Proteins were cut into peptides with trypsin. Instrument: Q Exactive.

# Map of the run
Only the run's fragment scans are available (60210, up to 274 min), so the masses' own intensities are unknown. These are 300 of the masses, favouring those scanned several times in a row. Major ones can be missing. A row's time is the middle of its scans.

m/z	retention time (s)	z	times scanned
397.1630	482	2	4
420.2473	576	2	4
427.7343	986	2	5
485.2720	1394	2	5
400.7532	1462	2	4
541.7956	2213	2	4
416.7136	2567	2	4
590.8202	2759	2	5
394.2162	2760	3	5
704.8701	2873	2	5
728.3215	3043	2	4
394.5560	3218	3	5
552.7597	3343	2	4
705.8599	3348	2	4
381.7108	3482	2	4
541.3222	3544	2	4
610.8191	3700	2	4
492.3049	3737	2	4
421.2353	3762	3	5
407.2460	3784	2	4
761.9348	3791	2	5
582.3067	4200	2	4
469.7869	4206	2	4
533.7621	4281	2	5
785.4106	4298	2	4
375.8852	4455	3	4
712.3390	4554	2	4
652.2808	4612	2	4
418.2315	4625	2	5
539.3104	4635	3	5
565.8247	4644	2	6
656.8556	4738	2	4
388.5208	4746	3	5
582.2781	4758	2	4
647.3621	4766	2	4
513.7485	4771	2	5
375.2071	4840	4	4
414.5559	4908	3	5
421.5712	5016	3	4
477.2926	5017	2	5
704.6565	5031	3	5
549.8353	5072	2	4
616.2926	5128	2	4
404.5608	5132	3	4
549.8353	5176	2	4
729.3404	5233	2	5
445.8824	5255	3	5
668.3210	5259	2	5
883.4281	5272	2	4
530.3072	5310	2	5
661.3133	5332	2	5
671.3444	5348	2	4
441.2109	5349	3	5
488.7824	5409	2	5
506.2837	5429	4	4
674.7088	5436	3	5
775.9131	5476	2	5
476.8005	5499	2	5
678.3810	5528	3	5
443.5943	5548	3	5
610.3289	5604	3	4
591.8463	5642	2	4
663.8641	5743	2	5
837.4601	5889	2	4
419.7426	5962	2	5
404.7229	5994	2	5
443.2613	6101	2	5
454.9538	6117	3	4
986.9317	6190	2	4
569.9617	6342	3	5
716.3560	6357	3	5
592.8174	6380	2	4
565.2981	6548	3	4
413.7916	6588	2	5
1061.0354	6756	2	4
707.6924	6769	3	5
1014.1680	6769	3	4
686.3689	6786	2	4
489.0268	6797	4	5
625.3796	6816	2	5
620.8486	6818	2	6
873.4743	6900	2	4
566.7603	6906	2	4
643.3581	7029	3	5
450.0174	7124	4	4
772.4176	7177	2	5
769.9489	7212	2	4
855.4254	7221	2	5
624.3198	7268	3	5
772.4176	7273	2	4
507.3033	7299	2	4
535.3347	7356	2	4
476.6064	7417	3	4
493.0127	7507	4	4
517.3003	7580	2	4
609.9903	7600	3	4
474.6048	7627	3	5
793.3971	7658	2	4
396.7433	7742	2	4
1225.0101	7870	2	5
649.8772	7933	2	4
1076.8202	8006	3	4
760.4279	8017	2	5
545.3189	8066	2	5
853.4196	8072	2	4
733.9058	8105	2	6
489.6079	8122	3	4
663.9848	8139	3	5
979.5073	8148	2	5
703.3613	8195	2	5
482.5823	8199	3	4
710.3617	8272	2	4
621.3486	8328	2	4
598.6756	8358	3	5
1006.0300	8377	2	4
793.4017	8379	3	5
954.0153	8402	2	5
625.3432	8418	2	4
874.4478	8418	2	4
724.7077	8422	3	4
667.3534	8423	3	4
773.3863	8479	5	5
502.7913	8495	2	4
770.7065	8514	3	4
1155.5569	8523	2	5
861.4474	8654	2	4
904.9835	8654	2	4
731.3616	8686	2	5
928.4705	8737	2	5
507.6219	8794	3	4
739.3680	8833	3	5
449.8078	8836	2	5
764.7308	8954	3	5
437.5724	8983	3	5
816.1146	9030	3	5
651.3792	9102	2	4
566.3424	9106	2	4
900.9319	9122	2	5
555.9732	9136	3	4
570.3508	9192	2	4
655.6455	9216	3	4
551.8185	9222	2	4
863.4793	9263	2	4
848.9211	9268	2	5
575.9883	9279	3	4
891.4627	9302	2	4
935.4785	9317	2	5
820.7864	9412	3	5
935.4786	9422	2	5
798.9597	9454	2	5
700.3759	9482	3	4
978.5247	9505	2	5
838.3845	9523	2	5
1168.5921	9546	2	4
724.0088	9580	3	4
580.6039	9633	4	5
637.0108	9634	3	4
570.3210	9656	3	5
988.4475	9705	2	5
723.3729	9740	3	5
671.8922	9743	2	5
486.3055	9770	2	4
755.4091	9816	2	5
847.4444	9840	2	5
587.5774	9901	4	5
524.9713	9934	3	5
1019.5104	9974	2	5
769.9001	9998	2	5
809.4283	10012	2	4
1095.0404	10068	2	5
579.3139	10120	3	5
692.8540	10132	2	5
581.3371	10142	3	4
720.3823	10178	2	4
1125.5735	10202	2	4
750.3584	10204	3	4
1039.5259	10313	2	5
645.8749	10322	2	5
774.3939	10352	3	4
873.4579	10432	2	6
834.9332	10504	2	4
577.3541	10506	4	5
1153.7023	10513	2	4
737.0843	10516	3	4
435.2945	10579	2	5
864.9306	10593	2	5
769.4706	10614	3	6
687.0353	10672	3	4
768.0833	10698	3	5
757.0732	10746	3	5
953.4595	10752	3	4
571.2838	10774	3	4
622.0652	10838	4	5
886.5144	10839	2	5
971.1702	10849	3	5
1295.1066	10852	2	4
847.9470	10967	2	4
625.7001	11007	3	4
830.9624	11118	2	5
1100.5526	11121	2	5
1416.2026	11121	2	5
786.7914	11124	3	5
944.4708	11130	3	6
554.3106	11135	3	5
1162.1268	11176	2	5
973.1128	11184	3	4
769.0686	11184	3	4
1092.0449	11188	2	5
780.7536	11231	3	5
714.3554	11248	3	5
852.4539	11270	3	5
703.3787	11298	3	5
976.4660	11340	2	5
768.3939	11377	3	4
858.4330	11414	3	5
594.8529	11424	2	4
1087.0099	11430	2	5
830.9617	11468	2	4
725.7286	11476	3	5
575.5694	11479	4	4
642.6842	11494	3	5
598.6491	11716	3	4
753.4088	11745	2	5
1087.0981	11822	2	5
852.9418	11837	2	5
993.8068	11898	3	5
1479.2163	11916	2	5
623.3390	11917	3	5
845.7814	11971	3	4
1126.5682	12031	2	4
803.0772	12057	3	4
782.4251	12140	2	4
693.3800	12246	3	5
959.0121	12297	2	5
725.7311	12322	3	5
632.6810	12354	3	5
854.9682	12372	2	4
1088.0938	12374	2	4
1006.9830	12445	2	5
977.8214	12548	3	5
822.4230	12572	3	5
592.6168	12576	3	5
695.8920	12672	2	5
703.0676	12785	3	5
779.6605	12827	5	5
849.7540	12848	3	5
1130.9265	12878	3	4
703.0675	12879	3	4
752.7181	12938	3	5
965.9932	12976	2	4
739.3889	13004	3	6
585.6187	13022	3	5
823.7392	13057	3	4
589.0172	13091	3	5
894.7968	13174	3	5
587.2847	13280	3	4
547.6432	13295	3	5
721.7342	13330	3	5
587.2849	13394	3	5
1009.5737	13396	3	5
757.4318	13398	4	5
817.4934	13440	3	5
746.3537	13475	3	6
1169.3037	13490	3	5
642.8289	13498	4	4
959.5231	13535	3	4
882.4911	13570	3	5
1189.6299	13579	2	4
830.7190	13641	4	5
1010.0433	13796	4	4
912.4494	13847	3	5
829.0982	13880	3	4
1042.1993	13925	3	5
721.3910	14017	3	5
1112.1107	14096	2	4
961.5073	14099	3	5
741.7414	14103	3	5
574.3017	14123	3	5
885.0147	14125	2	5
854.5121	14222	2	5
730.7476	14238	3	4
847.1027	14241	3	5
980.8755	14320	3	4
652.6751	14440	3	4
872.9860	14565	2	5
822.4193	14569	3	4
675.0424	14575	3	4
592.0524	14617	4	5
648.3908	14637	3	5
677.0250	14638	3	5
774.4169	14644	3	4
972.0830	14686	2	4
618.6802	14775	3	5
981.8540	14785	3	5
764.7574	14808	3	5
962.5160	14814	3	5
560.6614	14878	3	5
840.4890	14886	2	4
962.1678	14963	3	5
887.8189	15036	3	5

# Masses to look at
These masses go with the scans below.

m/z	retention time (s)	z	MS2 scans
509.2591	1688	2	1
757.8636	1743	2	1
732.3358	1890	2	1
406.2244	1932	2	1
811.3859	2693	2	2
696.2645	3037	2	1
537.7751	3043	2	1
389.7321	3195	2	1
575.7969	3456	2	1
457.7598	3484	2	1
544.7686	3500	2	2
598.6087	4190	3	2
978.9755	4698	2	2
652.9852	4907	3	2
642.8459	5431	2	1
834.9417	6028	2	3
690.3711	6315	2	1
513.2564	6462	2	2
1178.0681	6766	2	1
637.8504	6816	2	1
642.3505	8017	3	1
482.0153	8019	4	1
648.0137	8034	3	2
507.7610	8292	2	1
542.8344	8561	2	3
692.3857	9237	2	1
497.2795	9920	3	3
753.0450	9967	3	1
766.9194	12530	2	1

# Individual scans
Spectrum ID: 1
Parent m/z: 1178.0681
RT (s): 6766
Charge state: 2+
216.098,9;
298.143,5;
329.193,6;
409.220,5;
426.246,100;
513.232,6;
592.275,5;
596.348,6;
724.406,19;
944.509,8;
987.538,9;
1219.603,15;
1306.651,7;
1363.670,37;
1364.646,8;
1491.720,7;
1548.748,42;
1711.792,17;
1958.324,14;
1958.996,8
Putative peptide: unknown

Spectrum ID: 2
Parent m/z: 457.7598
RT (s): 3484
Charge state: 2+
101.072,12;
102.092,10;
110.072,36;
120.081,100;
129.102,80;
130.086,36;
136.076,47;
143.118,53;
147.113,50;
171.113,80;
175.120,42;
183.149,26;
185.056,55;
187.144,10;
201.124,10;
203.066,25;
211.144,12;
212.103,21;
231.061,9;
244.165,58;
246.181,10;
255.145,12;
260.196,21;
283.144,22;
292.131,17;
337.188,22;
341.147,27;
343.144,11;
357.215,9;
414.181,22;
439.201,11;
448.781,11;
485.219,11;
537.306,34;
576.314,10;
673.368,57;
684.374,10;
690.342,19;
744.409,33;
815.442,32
Putative peptide: VAAPNMALK
ID confidence: 95%
Ion assignments:
y1	147.113
y2	260.196
y5	576.314
y6	673.368
y6++	337.188
y7	744.409
y8	815.442
b2	171.113
y1-H2O	129.102
y1-NH3	130.086
a2	143.118
int(PNM)	343.144
int(APNM)	414.181

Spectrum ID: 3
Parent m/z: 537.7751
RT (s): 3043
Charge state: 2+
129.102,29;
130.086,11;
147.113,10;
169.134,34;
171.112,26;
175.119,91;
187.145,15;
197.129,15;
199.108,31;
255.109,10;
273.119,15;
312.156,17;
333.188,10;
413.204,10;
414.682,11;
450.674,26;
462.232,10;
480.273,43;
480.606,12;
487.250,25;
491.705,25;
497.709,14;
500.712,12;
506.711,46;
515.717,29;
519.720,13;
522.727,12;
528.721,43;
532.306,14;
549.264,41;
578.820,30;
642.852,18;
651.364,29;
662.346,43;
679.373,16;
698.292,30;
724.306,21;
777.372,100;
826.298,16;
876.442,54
Putative peptide: TPVDLSEASR
ID confidence: 99%
Ion assignments:
y1	175.119
y3	333.188
y4	462.232
y5	549.264
y6	662.346
y7	777.372
y8	876.442
y9++	487.250
b2	199.108
b4	413.204
a2	171.112
int(PV-CO)	169.134
int(PV)	197.129
int(PVD)	312.156

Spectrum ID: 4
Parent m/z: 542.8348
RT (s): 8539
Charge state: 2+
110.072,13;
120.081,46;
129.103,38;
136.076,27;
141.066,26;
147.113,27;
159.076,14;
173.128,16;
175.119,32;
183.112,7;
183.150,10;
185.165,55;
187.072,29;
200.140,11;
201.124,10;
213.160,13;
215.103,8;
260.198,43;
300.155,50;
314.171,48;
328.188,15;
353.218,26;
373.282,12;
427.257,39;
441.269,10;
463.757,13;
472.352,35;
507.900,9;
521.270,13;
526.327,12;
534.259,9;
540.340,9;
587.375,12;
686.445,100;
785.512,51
Putative peptide: ADLVVDVLIK
ID confidence: 99%
Ion assignments:
y1	147.113
y2	260.198
y3	373.282
y4	472.352
y5	587.375
y6	686.445
y7	785.512
b2	187.072
b3	300.155
y1-H2O	129.103
a2	159.076
int(LV-CO)	185.165
int(LV)	213.160
int(VD)	215.103
int(VVD)	314.171
int(DLV)	328.188
int(DLVV)	427.257
int(DVLI)	441.269

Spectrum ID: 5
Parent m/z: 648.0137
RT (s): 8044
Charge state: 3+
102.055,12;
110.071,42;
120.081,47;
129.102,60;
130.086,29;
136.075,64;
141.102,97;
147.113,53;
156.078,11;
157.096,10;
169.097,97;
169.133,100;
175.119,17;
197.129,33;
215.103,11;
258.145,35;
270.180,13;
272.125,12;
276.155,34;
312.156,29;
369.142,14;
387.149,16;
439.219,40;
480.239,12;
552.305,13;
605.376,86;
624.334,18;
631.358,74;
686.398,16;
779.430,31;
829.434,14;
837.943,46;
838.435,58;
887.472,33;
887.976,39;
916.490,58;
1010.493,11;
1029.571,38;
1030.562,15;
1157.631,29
Putative peptide: APVDSTTLQLHNLLYEK
ID confidence: 99%
Ion assignments:
y1	147.113
y2	276.155
y3	439.219
y4	552.305
y6	779.430
y7	916.490
y8	1029.571
y9	1157.631
y14++	837.943
y15++	887.472
y16+++	624.334
b2	169.097
y1-H2O	129.102
y1-NH3	130.086
y2-H2O	258.145
y14-NH3++	829.434
a2	141.102
int(PV-CO)	169.133
int(PV)	197.129
int(VD)	215.103
int(PVD)	312.156
imm E	102.055
imm H	110.071
imm Y	136.075
y15++ iso1	887.976

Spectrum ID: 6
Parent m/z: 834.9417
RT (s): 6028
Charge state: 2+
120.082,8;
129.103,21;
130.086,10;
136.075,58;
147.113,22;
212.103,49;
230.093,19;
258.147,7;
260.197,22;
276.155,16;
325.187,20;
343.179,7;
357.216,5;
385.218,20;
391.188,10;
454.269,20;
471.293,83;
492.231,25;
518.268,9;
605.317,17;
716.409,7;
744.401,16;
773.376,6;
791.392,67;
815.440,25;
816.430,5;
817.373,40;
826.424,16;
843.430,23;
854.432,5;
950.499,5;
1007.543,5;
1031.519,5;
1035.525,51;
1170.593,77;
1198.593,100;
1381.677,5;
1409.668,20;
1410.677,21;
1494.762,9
Putative peptide: RVEPYVAYGYPNLK
ID confidence: 99%
Ion assignments:
y1	147.113
y2	260.197
y4	471.293
y7	854.432
b3	385.218
b6	744.401
b7	815.440
b9	1035.525
b9++	518.268
b10	1198.593
b12	1409.668
y1-H2O	129.103
y1-NH3	130.086
y3-NH3	357.216
y4-NH3	454.269
y10-NH3	1170.593
y13-H2O	1494.762
a6	716.409
prec-NH3++	826.424
int(PN)	212.103
int(PNL)	325.187
imm Y	136.075
b12 iso1	1410.677

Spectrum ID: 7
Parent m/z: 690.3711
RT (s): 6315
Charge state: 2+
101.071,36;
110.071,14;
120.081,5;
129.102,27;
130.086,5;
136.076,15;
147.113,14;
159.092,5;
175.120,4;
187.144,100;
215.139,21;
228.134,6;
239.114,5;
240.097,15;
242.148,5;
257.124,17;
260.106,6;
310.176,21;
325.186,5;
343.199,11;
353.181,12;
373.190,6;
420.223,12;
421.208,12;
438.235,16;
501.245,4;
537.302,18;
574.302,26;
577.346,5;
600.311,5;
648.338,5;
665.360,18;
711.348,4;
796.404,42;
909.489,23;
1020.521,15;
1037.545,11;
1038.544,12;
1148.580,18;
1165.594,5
Putative peptide: TIQQIMQVQYK
ID confidence: 99%
Ion assignments:
y1	147.113
y2	310.176
y3	438.235
y4	537.302
y5	665.360
y6	796.404
y7	909.489
y8	1037.545
y9	1165.594
b2	215.139
b3	343.199
y1-H2O	129.102
y1-NH3	130.086
y3-H2O	420.223
y3-NH3	421.208
y5-NH3	648.338
y8-NH3	1020.521
y9-NH3	1148.580
b3-H2O	325.186
a2	187.144
int(QV)	228.134
int(IQ)	242.148
int(QQ)	257.124
int(MQ)	260.106
int(QIM)	373.190
int(QQIM)	501.245
imm Q	101.071
imm Y	136.076
y8 iso1	1038.544

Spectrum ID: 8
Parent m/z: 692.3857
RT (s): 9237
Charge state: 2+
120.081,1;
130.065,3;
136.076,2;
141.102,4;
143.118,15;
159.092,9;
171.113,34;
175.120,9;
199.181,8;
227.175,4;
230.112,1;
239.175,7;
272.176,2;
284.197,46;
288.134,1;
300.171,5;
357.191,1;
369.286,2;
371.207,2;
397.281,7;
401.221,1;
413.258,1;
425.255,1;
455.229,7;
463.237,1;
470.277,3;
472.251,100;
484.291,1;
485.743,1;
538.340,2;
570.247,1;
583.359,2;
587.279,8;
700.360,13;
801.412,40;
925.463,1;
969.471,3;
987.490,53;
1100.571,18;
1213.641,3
Putative peptide: AVILWTLDPAER
ID confidence: 99%
Ion assignments:
y1	175.120
y4	472.251
y5	587.279
y6	700.360
y7	801.412
y8	987.490
y9	1100.571
b2	171.113
b3	284.197
b4	397.281
b5	583.359
y3-H2O	357.191
y4-NH3	455.229
y5-NH3	570.247
y8-H2O	969.471
a2	143.118
a4	369.286
int(IL-CO)	199.181
int(IL)	227.175
int(LW-CO)	272.176
int(WT)	288.134
int(LW)	300.171
int(LWT)	401.221
int(ILW)	413.258
imm W	159.092

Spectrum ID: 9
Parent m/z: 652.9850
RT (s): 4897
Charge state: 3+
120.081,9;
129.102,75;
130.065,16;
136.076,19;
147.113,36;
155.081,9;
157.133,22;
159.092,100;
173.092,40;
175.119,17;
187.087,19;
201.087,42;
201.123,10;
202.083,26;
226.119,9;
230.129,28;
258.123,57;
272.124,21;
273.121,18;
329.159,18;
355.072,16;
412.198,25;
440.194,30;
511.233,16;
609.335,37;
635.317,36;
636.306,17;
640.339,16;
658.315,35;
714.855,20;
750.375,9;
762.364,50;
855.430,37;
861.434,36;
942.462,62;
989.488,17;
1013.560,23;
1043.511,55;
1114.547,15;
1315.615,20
Putative peptide: EAAWAISNATSGGTHDQIK
ID confidence: 99%
Ion assignments:
y1	147.113
y5	640.339
y8	855.430
y9	942.462
y10	1043.511
y11	1114.547
y13	1315.615
y13++	658.315
y14++	714.855
y15++	750.375
b2	201.087
b3	272.124
y1-H2O	129.102
b4-H2O	440.194
b5-H2O	511.233
a2	173.092
int(IS)	201.123
int(SN)	202.083
int(AW-CO)	230.129
int(AW)	258.123
int(SNA)	273.121
int(AAW)	329.159
imm W	159.092

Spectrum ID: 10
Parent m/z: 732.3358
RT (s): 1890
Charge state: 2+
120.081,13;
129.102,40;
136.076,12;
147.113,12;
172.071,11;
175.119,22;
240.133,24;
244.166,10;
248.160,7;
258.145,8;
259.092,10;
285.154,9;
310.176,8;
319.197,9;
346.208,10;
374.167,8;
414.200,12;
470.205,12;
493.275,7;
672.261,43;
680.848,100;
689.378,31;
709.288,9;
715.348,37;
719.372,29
Putative peptide: unknown

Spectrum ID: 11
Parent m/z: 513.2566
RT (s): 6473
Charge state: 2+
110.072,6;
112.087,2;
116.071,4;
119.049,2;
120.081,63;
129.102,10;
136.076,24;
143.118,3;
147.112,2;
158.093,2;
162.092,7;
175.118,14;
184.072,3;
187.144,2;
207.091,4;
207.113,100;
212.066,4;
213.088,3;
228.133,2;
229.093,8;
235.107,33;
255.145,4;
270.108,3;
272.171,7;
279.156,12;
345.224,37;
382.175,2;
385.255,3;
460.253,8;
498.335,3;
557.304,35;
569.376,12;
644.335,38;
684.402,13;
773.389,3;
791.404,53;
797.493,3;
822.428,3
Putative peptide: SFFSPDLGR
ID confidence: 99%
Ion assignments:
y1	175.118
y3	345.224
y4	460.253
y5	557.304
y5++	279.156
y6	644.335
y7	791.404
b2	235.107
b3	382.175
y1-NH3	158.093
y7-H2O	773.389
a2	207.113
int(PD)	213.088
imm R-NH3	112.087
imm F	120.081

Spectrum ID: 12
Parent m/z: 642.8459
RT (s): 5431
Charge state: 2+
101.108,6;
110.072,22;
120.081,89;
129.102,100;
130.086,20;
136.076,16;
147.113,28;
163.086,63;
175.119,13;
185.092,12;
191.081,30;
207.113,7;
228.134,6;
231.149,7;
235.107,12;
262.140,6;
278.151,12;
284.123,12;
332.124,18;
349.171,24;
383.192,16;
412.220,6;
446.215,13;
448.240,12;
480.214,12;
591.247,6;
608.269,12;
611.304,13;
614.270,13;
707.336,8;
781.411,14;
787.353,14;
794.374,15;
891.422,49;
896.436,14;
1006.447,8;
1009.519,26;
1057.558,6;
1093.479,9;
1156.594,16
Putative peptide: KFLDGIYVSDK
ID confidence: 99%
Ion assignments:
y1	147.113
y2	262.140
y3	349.171
y4	448.240
y5	611.304
y7	781.411
y8	896.436
y9	1009.519
y10	1156.594
y1-H2O	129.102
y1-NH3	130.086
a1	101.108
imm F	120.081
imm Y	136.076

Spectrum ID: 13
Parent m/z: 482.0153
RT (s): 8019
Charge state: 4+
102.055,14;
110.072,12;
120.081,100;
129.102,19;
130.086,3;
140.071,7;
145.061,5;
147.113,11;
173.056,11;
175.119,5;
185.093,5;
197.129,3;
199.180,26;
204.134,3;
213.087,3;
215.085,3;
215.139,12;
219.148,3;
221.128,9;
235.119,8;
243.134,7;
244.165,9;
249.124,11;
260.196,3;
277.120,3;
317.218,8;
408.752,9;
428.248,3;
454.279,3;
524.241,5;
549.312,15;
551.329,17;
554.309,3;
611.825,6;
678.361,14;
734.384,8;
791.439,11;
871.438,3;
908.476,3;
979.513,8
Putative peptide: LIETFVDKAEDLPHIGK
ID confidence: 98%
Ion assignments:
y1	147.113
y2	204.134
y3	317.218
y4	454.279
y5	551.329
y8	908.476
y9	979.513
y10++	554.309
y11++	611.825
y1-H2O	129.102
y1-NH3	130.086
a2	199.180
int(IE-CO)	215.139
int(TF-CO)	221.128
int(PH)	235.119
int(IE)	243.134
int(TF)	249.124
imm E	102.055
imm H	110.072
imm F	120.081

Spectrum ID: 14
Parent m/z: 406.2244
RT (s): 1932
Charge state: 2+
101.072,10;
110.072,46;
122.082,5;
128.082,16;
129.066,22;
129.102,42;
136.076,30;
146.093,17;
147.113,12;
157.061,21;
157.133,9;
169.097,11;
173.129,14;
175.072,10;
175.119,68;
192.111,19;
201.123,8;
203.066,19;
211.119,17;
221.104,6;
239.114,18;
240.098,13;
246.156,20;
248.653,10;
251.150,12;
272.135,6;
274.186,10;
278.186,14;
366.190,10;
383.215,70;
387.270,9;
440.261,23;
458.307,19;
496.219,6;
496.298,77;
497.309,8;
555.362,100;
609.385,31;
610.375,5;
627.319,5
Putative peptide: SDILHAR
ID confidence: 99%
Ion assignments:
y1	175.119
y2	246.156
y3	383.215
y4	496.298
y4++	248.653
y5	609.385
b2	203.066
y3-NH3	366.190
a2	175.072
int(LH)	251.150
imm H	110.072

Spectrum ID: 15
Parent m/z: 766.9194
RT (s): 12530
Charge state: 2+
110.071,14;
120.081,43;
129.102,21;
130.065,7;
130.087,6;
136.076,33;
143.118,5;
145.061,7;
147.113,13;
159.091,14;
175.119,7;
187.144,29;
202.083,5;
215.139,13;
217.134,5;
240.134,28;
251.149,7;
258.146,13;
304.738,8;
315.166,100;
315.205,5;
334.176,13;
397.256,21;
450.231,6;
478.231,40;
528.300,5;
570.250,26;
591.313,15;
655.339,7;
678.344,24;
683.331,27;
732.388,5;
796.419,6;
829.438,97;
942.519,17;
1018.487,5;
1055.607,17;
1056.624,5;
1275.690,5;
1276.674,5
Putative peptide: [Carbamyl]-TLGYLLPGFMHIK
ID confidence: 90%
Ion assignments:
y1	147.113
y3	397.256
y4	528.300
y6	732.388
y7	829.438
y8	942.519
y9	1055.607
y11	1275.690
b1	145.061
b2	258.146
b3	315.166
b4	478.231
b5	591.313
y1-H2O	129.102
y1-NH3	130.087
b2-H2O	240.134
int(HI)	251.149
int(LGY)	334.176
int(PGFMH)	570.250
int(PGFMHI)	683.331
imm H	110.071
imm F	120.081
imm Y	136.076

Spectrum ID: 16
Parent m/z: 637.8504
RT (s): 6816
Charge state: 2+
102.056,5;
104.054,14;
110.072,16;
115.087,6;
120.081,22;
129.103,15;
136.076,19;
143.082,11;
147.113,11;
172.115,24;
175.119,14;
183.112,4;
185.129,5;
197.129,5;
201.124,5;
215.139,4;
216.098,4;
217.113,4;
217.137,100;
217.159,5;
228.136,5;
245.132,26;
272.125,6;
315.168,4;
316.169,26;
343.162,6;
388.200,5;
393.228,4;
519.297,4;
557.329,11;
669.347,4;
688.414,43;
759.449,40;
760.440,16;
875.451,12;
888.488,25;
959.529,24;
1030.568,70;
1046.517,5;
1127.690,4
Putative peptide: MIAAEAPVVFAR
ID confidence: 99%
Ion assignments:
y1	175.119
y3	393.228
y6	688.414
y7	759.449
y8	888.488
y9	959.529
y10	1030.568
b2	245.132
b3	316.169
a2	217.137
int(AA-CO)	115.087
int(AA)	143.082
int(IA)	185.129
int(PV)	197.129
int(AAE)	272.125
int(AAEA)	343.162
imm E	102.056
imm M	104.054
imm F	120.081

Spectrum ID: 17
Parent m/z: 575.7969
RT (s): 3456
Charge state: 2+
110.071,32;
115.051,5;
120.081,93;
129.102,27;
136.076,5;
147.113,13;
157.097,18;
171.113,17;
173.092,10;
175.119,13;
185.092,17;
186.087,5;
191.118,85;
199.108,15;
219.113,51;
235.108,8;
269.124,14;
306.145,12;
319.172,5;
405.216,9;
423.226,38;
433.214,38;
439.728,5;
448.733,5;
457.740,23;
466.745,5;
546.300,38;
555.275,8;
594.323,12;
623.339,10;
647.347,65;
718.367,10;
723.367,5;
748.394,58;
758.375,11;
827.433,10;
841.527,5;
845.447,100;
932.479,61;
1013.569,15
Putative peptide: AFSPTTINSGR
ID confidence: 99%
Ion assignments:
y1	175.119
y3	319.172
y4	433.214
y5	546.300
y6	647.347
y7	748.394
y8	845.447
y8++	423.226
y9	932.479
y9++	466.745
b2	219.113
b3	306.145
y8-H2O	827.433
y9-H2O++	457.740
a2	191.118
int(SP-CO)	157.097
int(PT-CO)	171.113
int(SP)	185.092
int(PT)	199.108
int(FS)	235.108
imm F	120.081

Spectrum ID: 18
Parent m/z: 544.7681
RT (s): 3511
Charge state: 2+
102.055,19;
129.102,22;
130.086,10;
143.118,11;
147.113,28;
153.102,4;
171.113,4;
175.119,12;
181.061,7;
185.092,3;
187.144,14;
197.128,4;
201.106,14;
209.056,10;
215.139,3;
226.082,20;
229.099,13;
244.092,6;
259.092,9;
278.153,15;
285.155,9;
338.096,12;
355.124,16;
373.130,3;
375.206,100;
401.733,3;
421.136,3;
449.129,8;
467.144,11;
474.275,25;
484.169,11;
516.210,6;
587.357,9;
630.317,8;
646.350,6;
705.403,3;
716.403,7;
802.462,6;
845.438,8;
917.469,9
Putative peptide: ENEEIVPMK
ID confidence: 99%
Ion assignments:
y1	147.113
y2	278.153
y3	375.206
y4	474.275
y5	587.357
y6	716.403
y7	845.438
b2	244.092
b3	373.130
y1-H2O	129.102
y1-NH3	130.086
b2-H2O	226.082
b3-H2O	355.124
b4-H2O	484.169
a1	102.055
int(VP)	197.128
int(PM-CO)	201.106
int(PM)	229.099
int(EE)	259.092

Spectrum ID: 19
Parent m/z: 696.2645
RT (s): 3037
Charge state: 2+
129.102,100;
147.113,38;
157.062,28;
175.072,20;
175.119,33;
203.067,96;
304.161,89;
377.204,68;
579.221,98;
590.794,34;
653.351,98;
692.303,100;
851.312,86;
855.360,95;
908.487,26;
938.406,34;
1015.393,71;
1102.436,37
Putative peptide: SDSSC[Carbamidomethyl]YLC[Carbamidomethyl]DER
ID confidence: 99%
Ion assignments:
y1	175.119
y2	304.161
y4	579.221
y5	692.303
y6	855.360
y7	1015.393
y8	1102.436
b2	203.067
a2	175.072

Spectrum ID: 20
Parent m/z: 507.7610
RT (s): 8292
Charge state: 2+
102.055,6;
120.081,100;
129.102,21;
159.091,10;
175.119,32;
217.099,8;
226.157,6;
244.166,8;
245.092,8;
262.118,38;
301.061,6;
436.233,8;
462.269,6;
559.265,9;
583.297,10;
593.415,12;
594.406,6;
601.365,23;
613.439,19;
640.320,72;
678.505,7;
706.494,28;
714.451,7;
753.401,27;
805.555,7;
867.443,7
Putative peptide: FNIGFFNR
ID confidence: 99%
Ion assignments:
y1	175.119
y3	436.233
y4	583.297
y5	640.320
y6	753.401
y7	867.443
b2	262.118
b2-NH3	245.092
imm F	120.081

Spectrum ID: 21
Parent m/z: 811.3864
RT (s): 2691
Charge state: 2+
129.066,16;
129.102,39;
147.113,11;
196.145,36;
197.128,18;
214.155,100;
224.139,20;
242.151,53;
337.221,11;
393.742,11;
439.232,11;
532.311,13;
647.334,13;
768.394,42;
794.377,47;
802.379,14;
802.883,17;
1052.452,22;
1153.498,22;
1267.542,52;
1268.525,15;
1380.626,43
Putative peptide: QIINTC[Carbamidomethyl]MNDQKD[Methyl]K
ID confidence: 75%
Competing matches: QIINTC[Carbamidomethyl]MNDQK[Methyl]DK (10%)
Ion assignments (best match):
y1	147.113
y4	532.311
y5	647.334
y8	1052.452
y9	1153.498
y10	1267.542
y11	1380.626
b2	242.151
y1-H2O	129.102
b2-H2O	224.139
b3-H2O	337.221
a2	214.155
prec-H2O++	802.379
prec-H2O++ iso1	802.883

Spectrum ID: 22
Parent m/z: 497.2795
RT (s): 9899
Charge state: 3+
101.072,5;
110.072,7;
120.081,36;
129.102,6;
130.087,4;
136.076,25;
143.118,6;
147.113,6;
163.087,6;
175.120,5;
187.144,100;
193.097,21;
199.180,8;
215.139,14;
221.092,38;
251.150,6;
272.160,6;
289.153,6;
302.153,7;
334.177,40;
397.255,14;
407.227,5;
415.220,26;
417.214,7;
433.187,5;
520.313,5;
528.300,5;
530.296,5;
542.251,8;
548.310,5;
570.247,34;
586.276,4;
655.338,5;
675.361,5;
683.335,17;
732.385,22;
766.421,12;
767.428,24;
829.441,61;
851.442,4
Compared with scan 15, the neutral mass is about 43.01 Da lighter. Shared peaks include scan 15's y1, y3, y4, y6 and y7. Moved by the same mass: that scan's b2 to 215.139, b3 to 272.160, b5 to 548.310.
Putative peptide: TLGYLLPGFMHIK
ID confidence: 99%
Ion assignments:
y1	147.113
y3	397.255
y4	528.300
y5	675.361
y6	732.385
y7	829.441
y7++	415.220
b2	215.139
b3	272.160
b5	548.310
y1-H2O	129.102
y1-NH3	130.087
b4-H2O	417.214
b5-H2O	530.296
a2	187.144
a5	520.313
int(GY-CO)	193.097
int(GY)	221.092
int(HI)	251.150
int(LGY)	334.177
int(PGFM)	433.187
int(PGFMH)	570.247
int(PGFMHI)	683.335
imm H	110.072
imm F	120.081
imm Y	136.076

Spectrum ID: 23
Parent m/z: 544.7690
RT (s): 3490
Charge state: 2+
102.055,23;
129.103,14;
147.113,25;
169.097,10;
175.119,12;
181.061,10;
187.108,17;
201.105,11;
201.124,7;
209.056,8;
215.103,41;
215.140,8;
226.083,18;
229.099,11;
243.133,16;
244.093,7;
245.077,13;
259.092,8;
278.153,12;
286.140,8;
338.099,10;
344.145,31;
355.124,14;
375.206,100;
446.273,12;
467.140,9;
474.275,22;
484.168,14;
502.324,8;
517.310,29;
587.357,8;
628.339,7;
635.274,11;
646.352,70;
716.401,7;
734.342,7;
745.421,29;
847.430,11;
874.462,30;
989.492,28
Same precursor as scan 18 and at about the same time. Recurring here: scan 18's b2, y1, y2, y3, y4, y5 and y6.
Putative peptide: ENEEIVPMK
ID confidence: 99%
Ion assignments:
y1	147.113
y2	278.153
y3	375.206
y4	474.275
y5	587.357
y6	716.401
b2	244.093
y1-H2O	129.103
b2-H2O	226.083
b3-H2O	355.124
b4-H2O	484.168
a1	102.055

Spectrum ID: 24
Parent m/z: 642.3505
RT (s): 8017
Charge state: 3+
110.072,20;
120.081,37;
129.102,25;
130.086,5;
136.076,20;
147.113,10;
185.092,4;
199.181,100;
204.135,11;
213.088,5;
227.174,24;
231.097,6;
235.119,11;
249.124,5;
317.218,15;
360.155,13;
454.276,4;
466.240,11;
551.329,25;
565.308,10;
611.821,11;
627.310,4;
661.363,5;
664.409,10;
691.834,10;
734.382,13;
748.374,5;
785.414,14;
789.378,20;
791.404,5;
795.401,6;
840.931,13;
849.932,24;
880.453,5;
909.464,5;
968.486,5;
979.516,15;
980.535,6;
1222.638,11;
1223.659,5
Same neutral mass as scan 13, at another charge and at about the same time. Recurring here: that scan's y1, y2, y3, y4, y5, y9 and y11++.
Putative peptide: LIETFVDKAEDLPHIGK
ID confidence: 99%
Ion assignments:
y1	147.113
y2	204.135
y3	317.218
y4	454.276
y5	551.329
y6	664.409
y9	979.516
y11	1222.638
y11++	611.821
y12++	661.363
y14++	785.414
y15++	849.932
b2	227.174
y1-H2O	129.102
y1-NH3	130.086
y15-H2O++	840.931
a2	199.181
int(ET-H2O)	213.088
int(ET)	231.097
int(PH)	235.119
int(TF)	249.124
imm H	110.072
imm F	120.081

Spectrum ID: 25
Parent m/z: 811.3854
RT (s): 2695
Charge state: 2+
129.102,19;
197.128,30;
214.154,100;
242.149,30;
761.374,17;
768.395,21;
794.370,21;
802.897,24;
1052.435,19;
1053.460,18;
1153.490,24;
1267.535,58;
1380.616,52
Putative peptide: no reliable match

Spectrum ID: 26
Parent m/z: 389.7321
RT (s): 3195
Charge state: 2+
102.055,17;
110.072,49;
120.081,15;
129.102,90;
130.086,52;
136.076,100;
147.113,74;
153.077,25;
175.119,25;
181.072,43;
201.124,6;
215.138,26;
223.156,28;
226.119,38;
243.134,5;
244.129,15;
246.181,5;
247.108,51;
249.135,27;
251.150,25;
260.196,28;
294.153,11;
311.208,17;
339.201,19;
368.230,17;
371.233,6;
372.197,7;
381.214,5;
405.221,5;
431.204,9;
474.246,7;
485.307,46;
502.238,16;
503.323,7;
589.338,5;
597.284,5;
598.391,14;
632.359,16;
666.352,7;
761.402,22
Putative peptide: [Carbamyl]-HLPGALK
ID confidence: 90%
Ion assignments:
y1	147.113
y2	260.196
y5	485.307
y6	598.391
b1	181.072
b2	294.153
y1-H2O	129.102
y1-NH3	130.086
y4-NH3	371.233
a1	153.077
prec-NH3++	381.214
int(PGA)	226.119
int(LPGA)	339.201
imm H	110.072

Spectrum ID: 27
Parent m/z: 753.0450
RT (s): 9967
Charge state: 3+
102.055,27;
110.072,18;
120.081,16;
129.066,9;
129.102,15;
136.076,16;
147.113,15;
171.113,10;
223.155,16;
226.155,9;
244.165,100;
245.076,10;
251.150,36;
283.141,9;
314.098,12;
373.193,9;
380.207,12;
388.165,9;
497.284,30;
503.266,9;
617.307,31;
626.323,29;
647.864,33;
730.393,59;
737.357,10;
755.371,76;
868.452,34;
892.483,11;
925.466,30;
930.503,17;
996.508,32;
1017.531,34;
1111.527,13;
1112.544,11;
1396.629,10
Putative peptide: HIFVEELGADESSLLNC[Carbamidomethyl]VPK
ID confidence: 99%
Ion assignments:
y1	147.113
y2	244.165
y4	503.266
y5	617.307
y6	730.393
y8	930.503
y9	1017.531
b2	251.150
b4	497.284
b5	626.323
b6	755.371
b7	868.452
b8	925.466
b9	996.508
b10	1111.527
y1-H2O	129.102
y2-H2O	226.155
b3-H2O	380.207
b6-H2O	737.357
b13-H2O	1396.629
a2	223.155
int(GA)	129.066
int(LG)	171.113
int(DE)	245.076
int(LNC[Carbamidomethyl])	388.165
imm E	102.055
imm H	110.072
imm F	120.081

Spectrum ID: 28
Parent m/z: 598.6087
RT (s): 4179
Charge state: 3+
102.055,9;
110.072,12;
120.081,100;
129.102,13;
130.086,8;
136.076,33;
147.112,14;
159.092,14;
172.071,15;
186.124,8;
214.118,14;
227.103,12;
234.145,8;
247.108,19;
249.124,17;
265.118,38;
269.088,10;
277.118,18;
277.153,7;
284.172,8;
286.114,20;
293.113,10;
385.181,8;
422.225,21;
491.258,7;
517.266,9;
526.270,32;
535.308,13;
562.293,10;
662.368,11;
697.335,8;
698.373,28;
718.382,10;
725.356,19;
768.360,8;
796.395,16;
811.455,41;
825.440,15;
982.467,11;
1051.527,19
Putative peptide: no confident match

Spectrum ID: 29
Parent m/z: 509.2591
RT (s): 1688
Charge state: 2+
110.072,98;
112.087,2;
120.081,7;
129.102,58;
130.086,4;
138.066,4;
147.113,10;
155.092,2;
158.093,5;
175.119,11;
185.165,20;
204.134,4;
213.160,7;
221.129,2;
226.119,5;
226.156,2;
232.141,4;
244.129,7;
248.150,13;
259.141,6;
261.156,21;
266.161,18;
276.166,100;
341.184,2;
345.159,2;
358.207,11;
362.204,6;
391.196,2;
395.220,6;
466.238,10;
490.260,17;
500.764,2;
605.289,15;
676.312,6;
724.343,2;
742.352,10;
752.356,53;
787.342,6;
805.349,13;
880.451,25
Putative peptide: HKFDVDTR
ID confidence: 99%
Ion assignments:
y1	175.119
y2	276.166
y3	391.196
y4	490.260
y5	605.289
y6	752.356
y7	880.451
b2	266.161
b6	742.352
y1-NH3	158.093
y2-NH3	259.141
b2-H2O	248.150
b3-H2O	395.220
b6-H2O	724.343
imm H	110.072
imm R-NH3	112.087
imm F	120.081

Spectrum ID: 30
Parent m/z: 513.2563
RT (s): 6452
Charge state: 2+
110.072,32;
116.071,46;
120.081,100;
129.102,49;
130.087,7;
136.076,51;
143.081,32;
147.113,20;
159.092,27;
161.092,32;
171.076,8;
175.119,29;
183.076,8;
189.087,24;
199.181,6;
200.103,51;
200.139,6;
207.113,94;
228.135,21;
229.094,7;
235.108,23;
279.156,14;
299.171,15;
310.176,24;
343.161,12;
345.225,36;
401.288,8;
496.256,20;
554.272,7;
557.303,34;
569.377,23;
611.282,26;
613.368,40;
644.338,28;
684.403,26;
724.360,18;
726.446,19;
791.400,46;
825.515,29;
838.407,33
The same precursor as scan 11 and at about the same time. Shared peaks include that scan's b2, y1, y3, y5, y5++, y6 and y7.
Putative peptide: SFFSPDLGR
ID confidence: 99%
Ion assignments:
y1	175.119
y3	345.225
y5	557.303
y5++	279.156
y6	644.338
y7	791.400
b2	235.108
a2	207.113
imm F	120.081

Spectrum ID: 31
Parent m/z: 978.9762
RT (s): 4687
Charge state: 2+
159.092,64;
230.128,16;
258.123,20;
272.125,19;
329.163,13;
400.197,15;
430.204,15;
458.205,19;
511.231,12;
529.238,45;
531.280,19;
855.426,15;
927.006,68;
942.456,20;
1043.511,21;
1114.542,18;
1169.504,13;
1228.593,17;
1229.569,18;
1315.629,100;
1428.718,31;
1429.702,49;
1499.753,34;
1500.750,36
The same neutral mass as scan 9, at another charge, but 4 min earlier. Shared peaks include that scan's b3, y8, y9, y10, y11 and y13.
Putative peptide: EAAWAISNATSGGTHDQIK
ID confidence: 99%
Ion assignments:
y8	855.426
y9	942.456
y10	1043.511
y11	1114.542
y12	1228.593
y13	1315.629
y14	1428.718
y15	1499.753
b3	272.125
b4	458.205
b5	529.238
b5-H2O	511.231
int(AW-CO)	230.128
int(AW)	258.123
int(AAW)	329.163
int(AAWA)	400.197
imm W	159.092
y15 iso1	1500.750

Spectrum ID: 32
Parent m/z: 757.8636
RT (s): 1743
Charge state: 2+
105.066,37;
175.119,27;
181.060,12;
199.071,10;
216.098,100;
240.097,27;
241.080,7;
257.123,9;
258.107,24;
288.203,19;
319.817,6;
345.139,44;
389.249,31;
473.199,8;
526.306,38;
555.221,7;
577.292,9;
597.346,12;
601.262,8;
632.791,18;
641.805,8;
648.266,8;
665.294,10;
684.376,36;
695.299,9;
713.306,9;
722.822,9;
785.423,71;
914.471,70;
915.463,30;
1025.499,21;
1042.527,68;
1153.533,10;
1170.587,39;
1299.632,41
Putative peptide: SQEQQETSAHTLR
ID confidence: 99%
Ion assignments:
y1	175.119
y2	288.203
y3	389.249
y4	526.306
y5	597.346
y6	684.376
y7	785.423
y8	914.471
y9	1042.527
y10	1170.587
y11	1299.632
b2	216.098
b3	345.139
b4	473.199
b5	601.262
y9-NH3	1025.499
y10-NH3++	577.292
y11-NH3++	641.805
b2-NH3	199.071
b10-NH3++	555.221
int(QE-H2O)	240.097
int(QQ)	257.123
int(QE)	258.107

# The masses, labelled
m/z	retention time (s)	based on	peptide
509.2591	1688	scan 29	HKFDVDTR
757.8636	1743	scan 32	SQEQQETSAHTLR
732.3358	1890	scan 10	unlabelled
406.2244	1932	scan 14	SDILHAR
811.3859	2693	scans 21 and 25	QIINTC[Carbamidomethyl]MNDQKD[Methyl]K (site uncertain)
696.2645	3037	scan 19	SDSSC[Carbamidomethyl]YLC[Carbamidomethyl]DER
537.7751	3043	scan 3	TPVDLSEASR
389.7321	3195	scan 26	[Carbamyl]-HLPGALK
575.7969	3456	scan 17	AFSPTTINSGR
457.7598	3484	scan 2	VAAPNMALK
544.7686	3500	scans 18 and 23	ENEEIVPMK
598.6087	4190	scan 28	unlabelled
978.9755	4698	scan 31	EAAWAISNATSGGTHDQIK
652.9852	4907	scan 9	EAAWAISNATSGGTHDQIK
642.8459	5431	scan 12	KFLDGIYVSDK
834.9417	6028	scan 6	RVEPYVAYGYPNLK
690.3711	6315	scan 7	TIQQIMQVQYK
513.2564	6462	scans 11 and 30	SFFSPDLGR
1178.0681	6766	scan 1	unlabelled
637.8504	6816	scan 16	MIAAEAPVVFAR
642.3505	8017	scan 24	LIETFVDKAEDLPHIGK
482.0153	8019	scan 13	LIETFVDKAEDLPHIGK
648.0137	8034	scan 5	APVDSTTLQLHNLLYEK
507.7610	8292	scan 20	FNIGFFNR
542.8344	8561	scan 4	ADLVVDVLIK
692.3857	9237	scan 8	AVILWTLDPAER
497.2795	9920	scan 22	TLGYLLPGFMHIK
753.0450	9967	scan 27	HIFVEELGADESSLLNC[Carbamidomethyl]VPK
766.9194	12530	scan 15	[Carbamyl]-TLGYLLPGFMHIK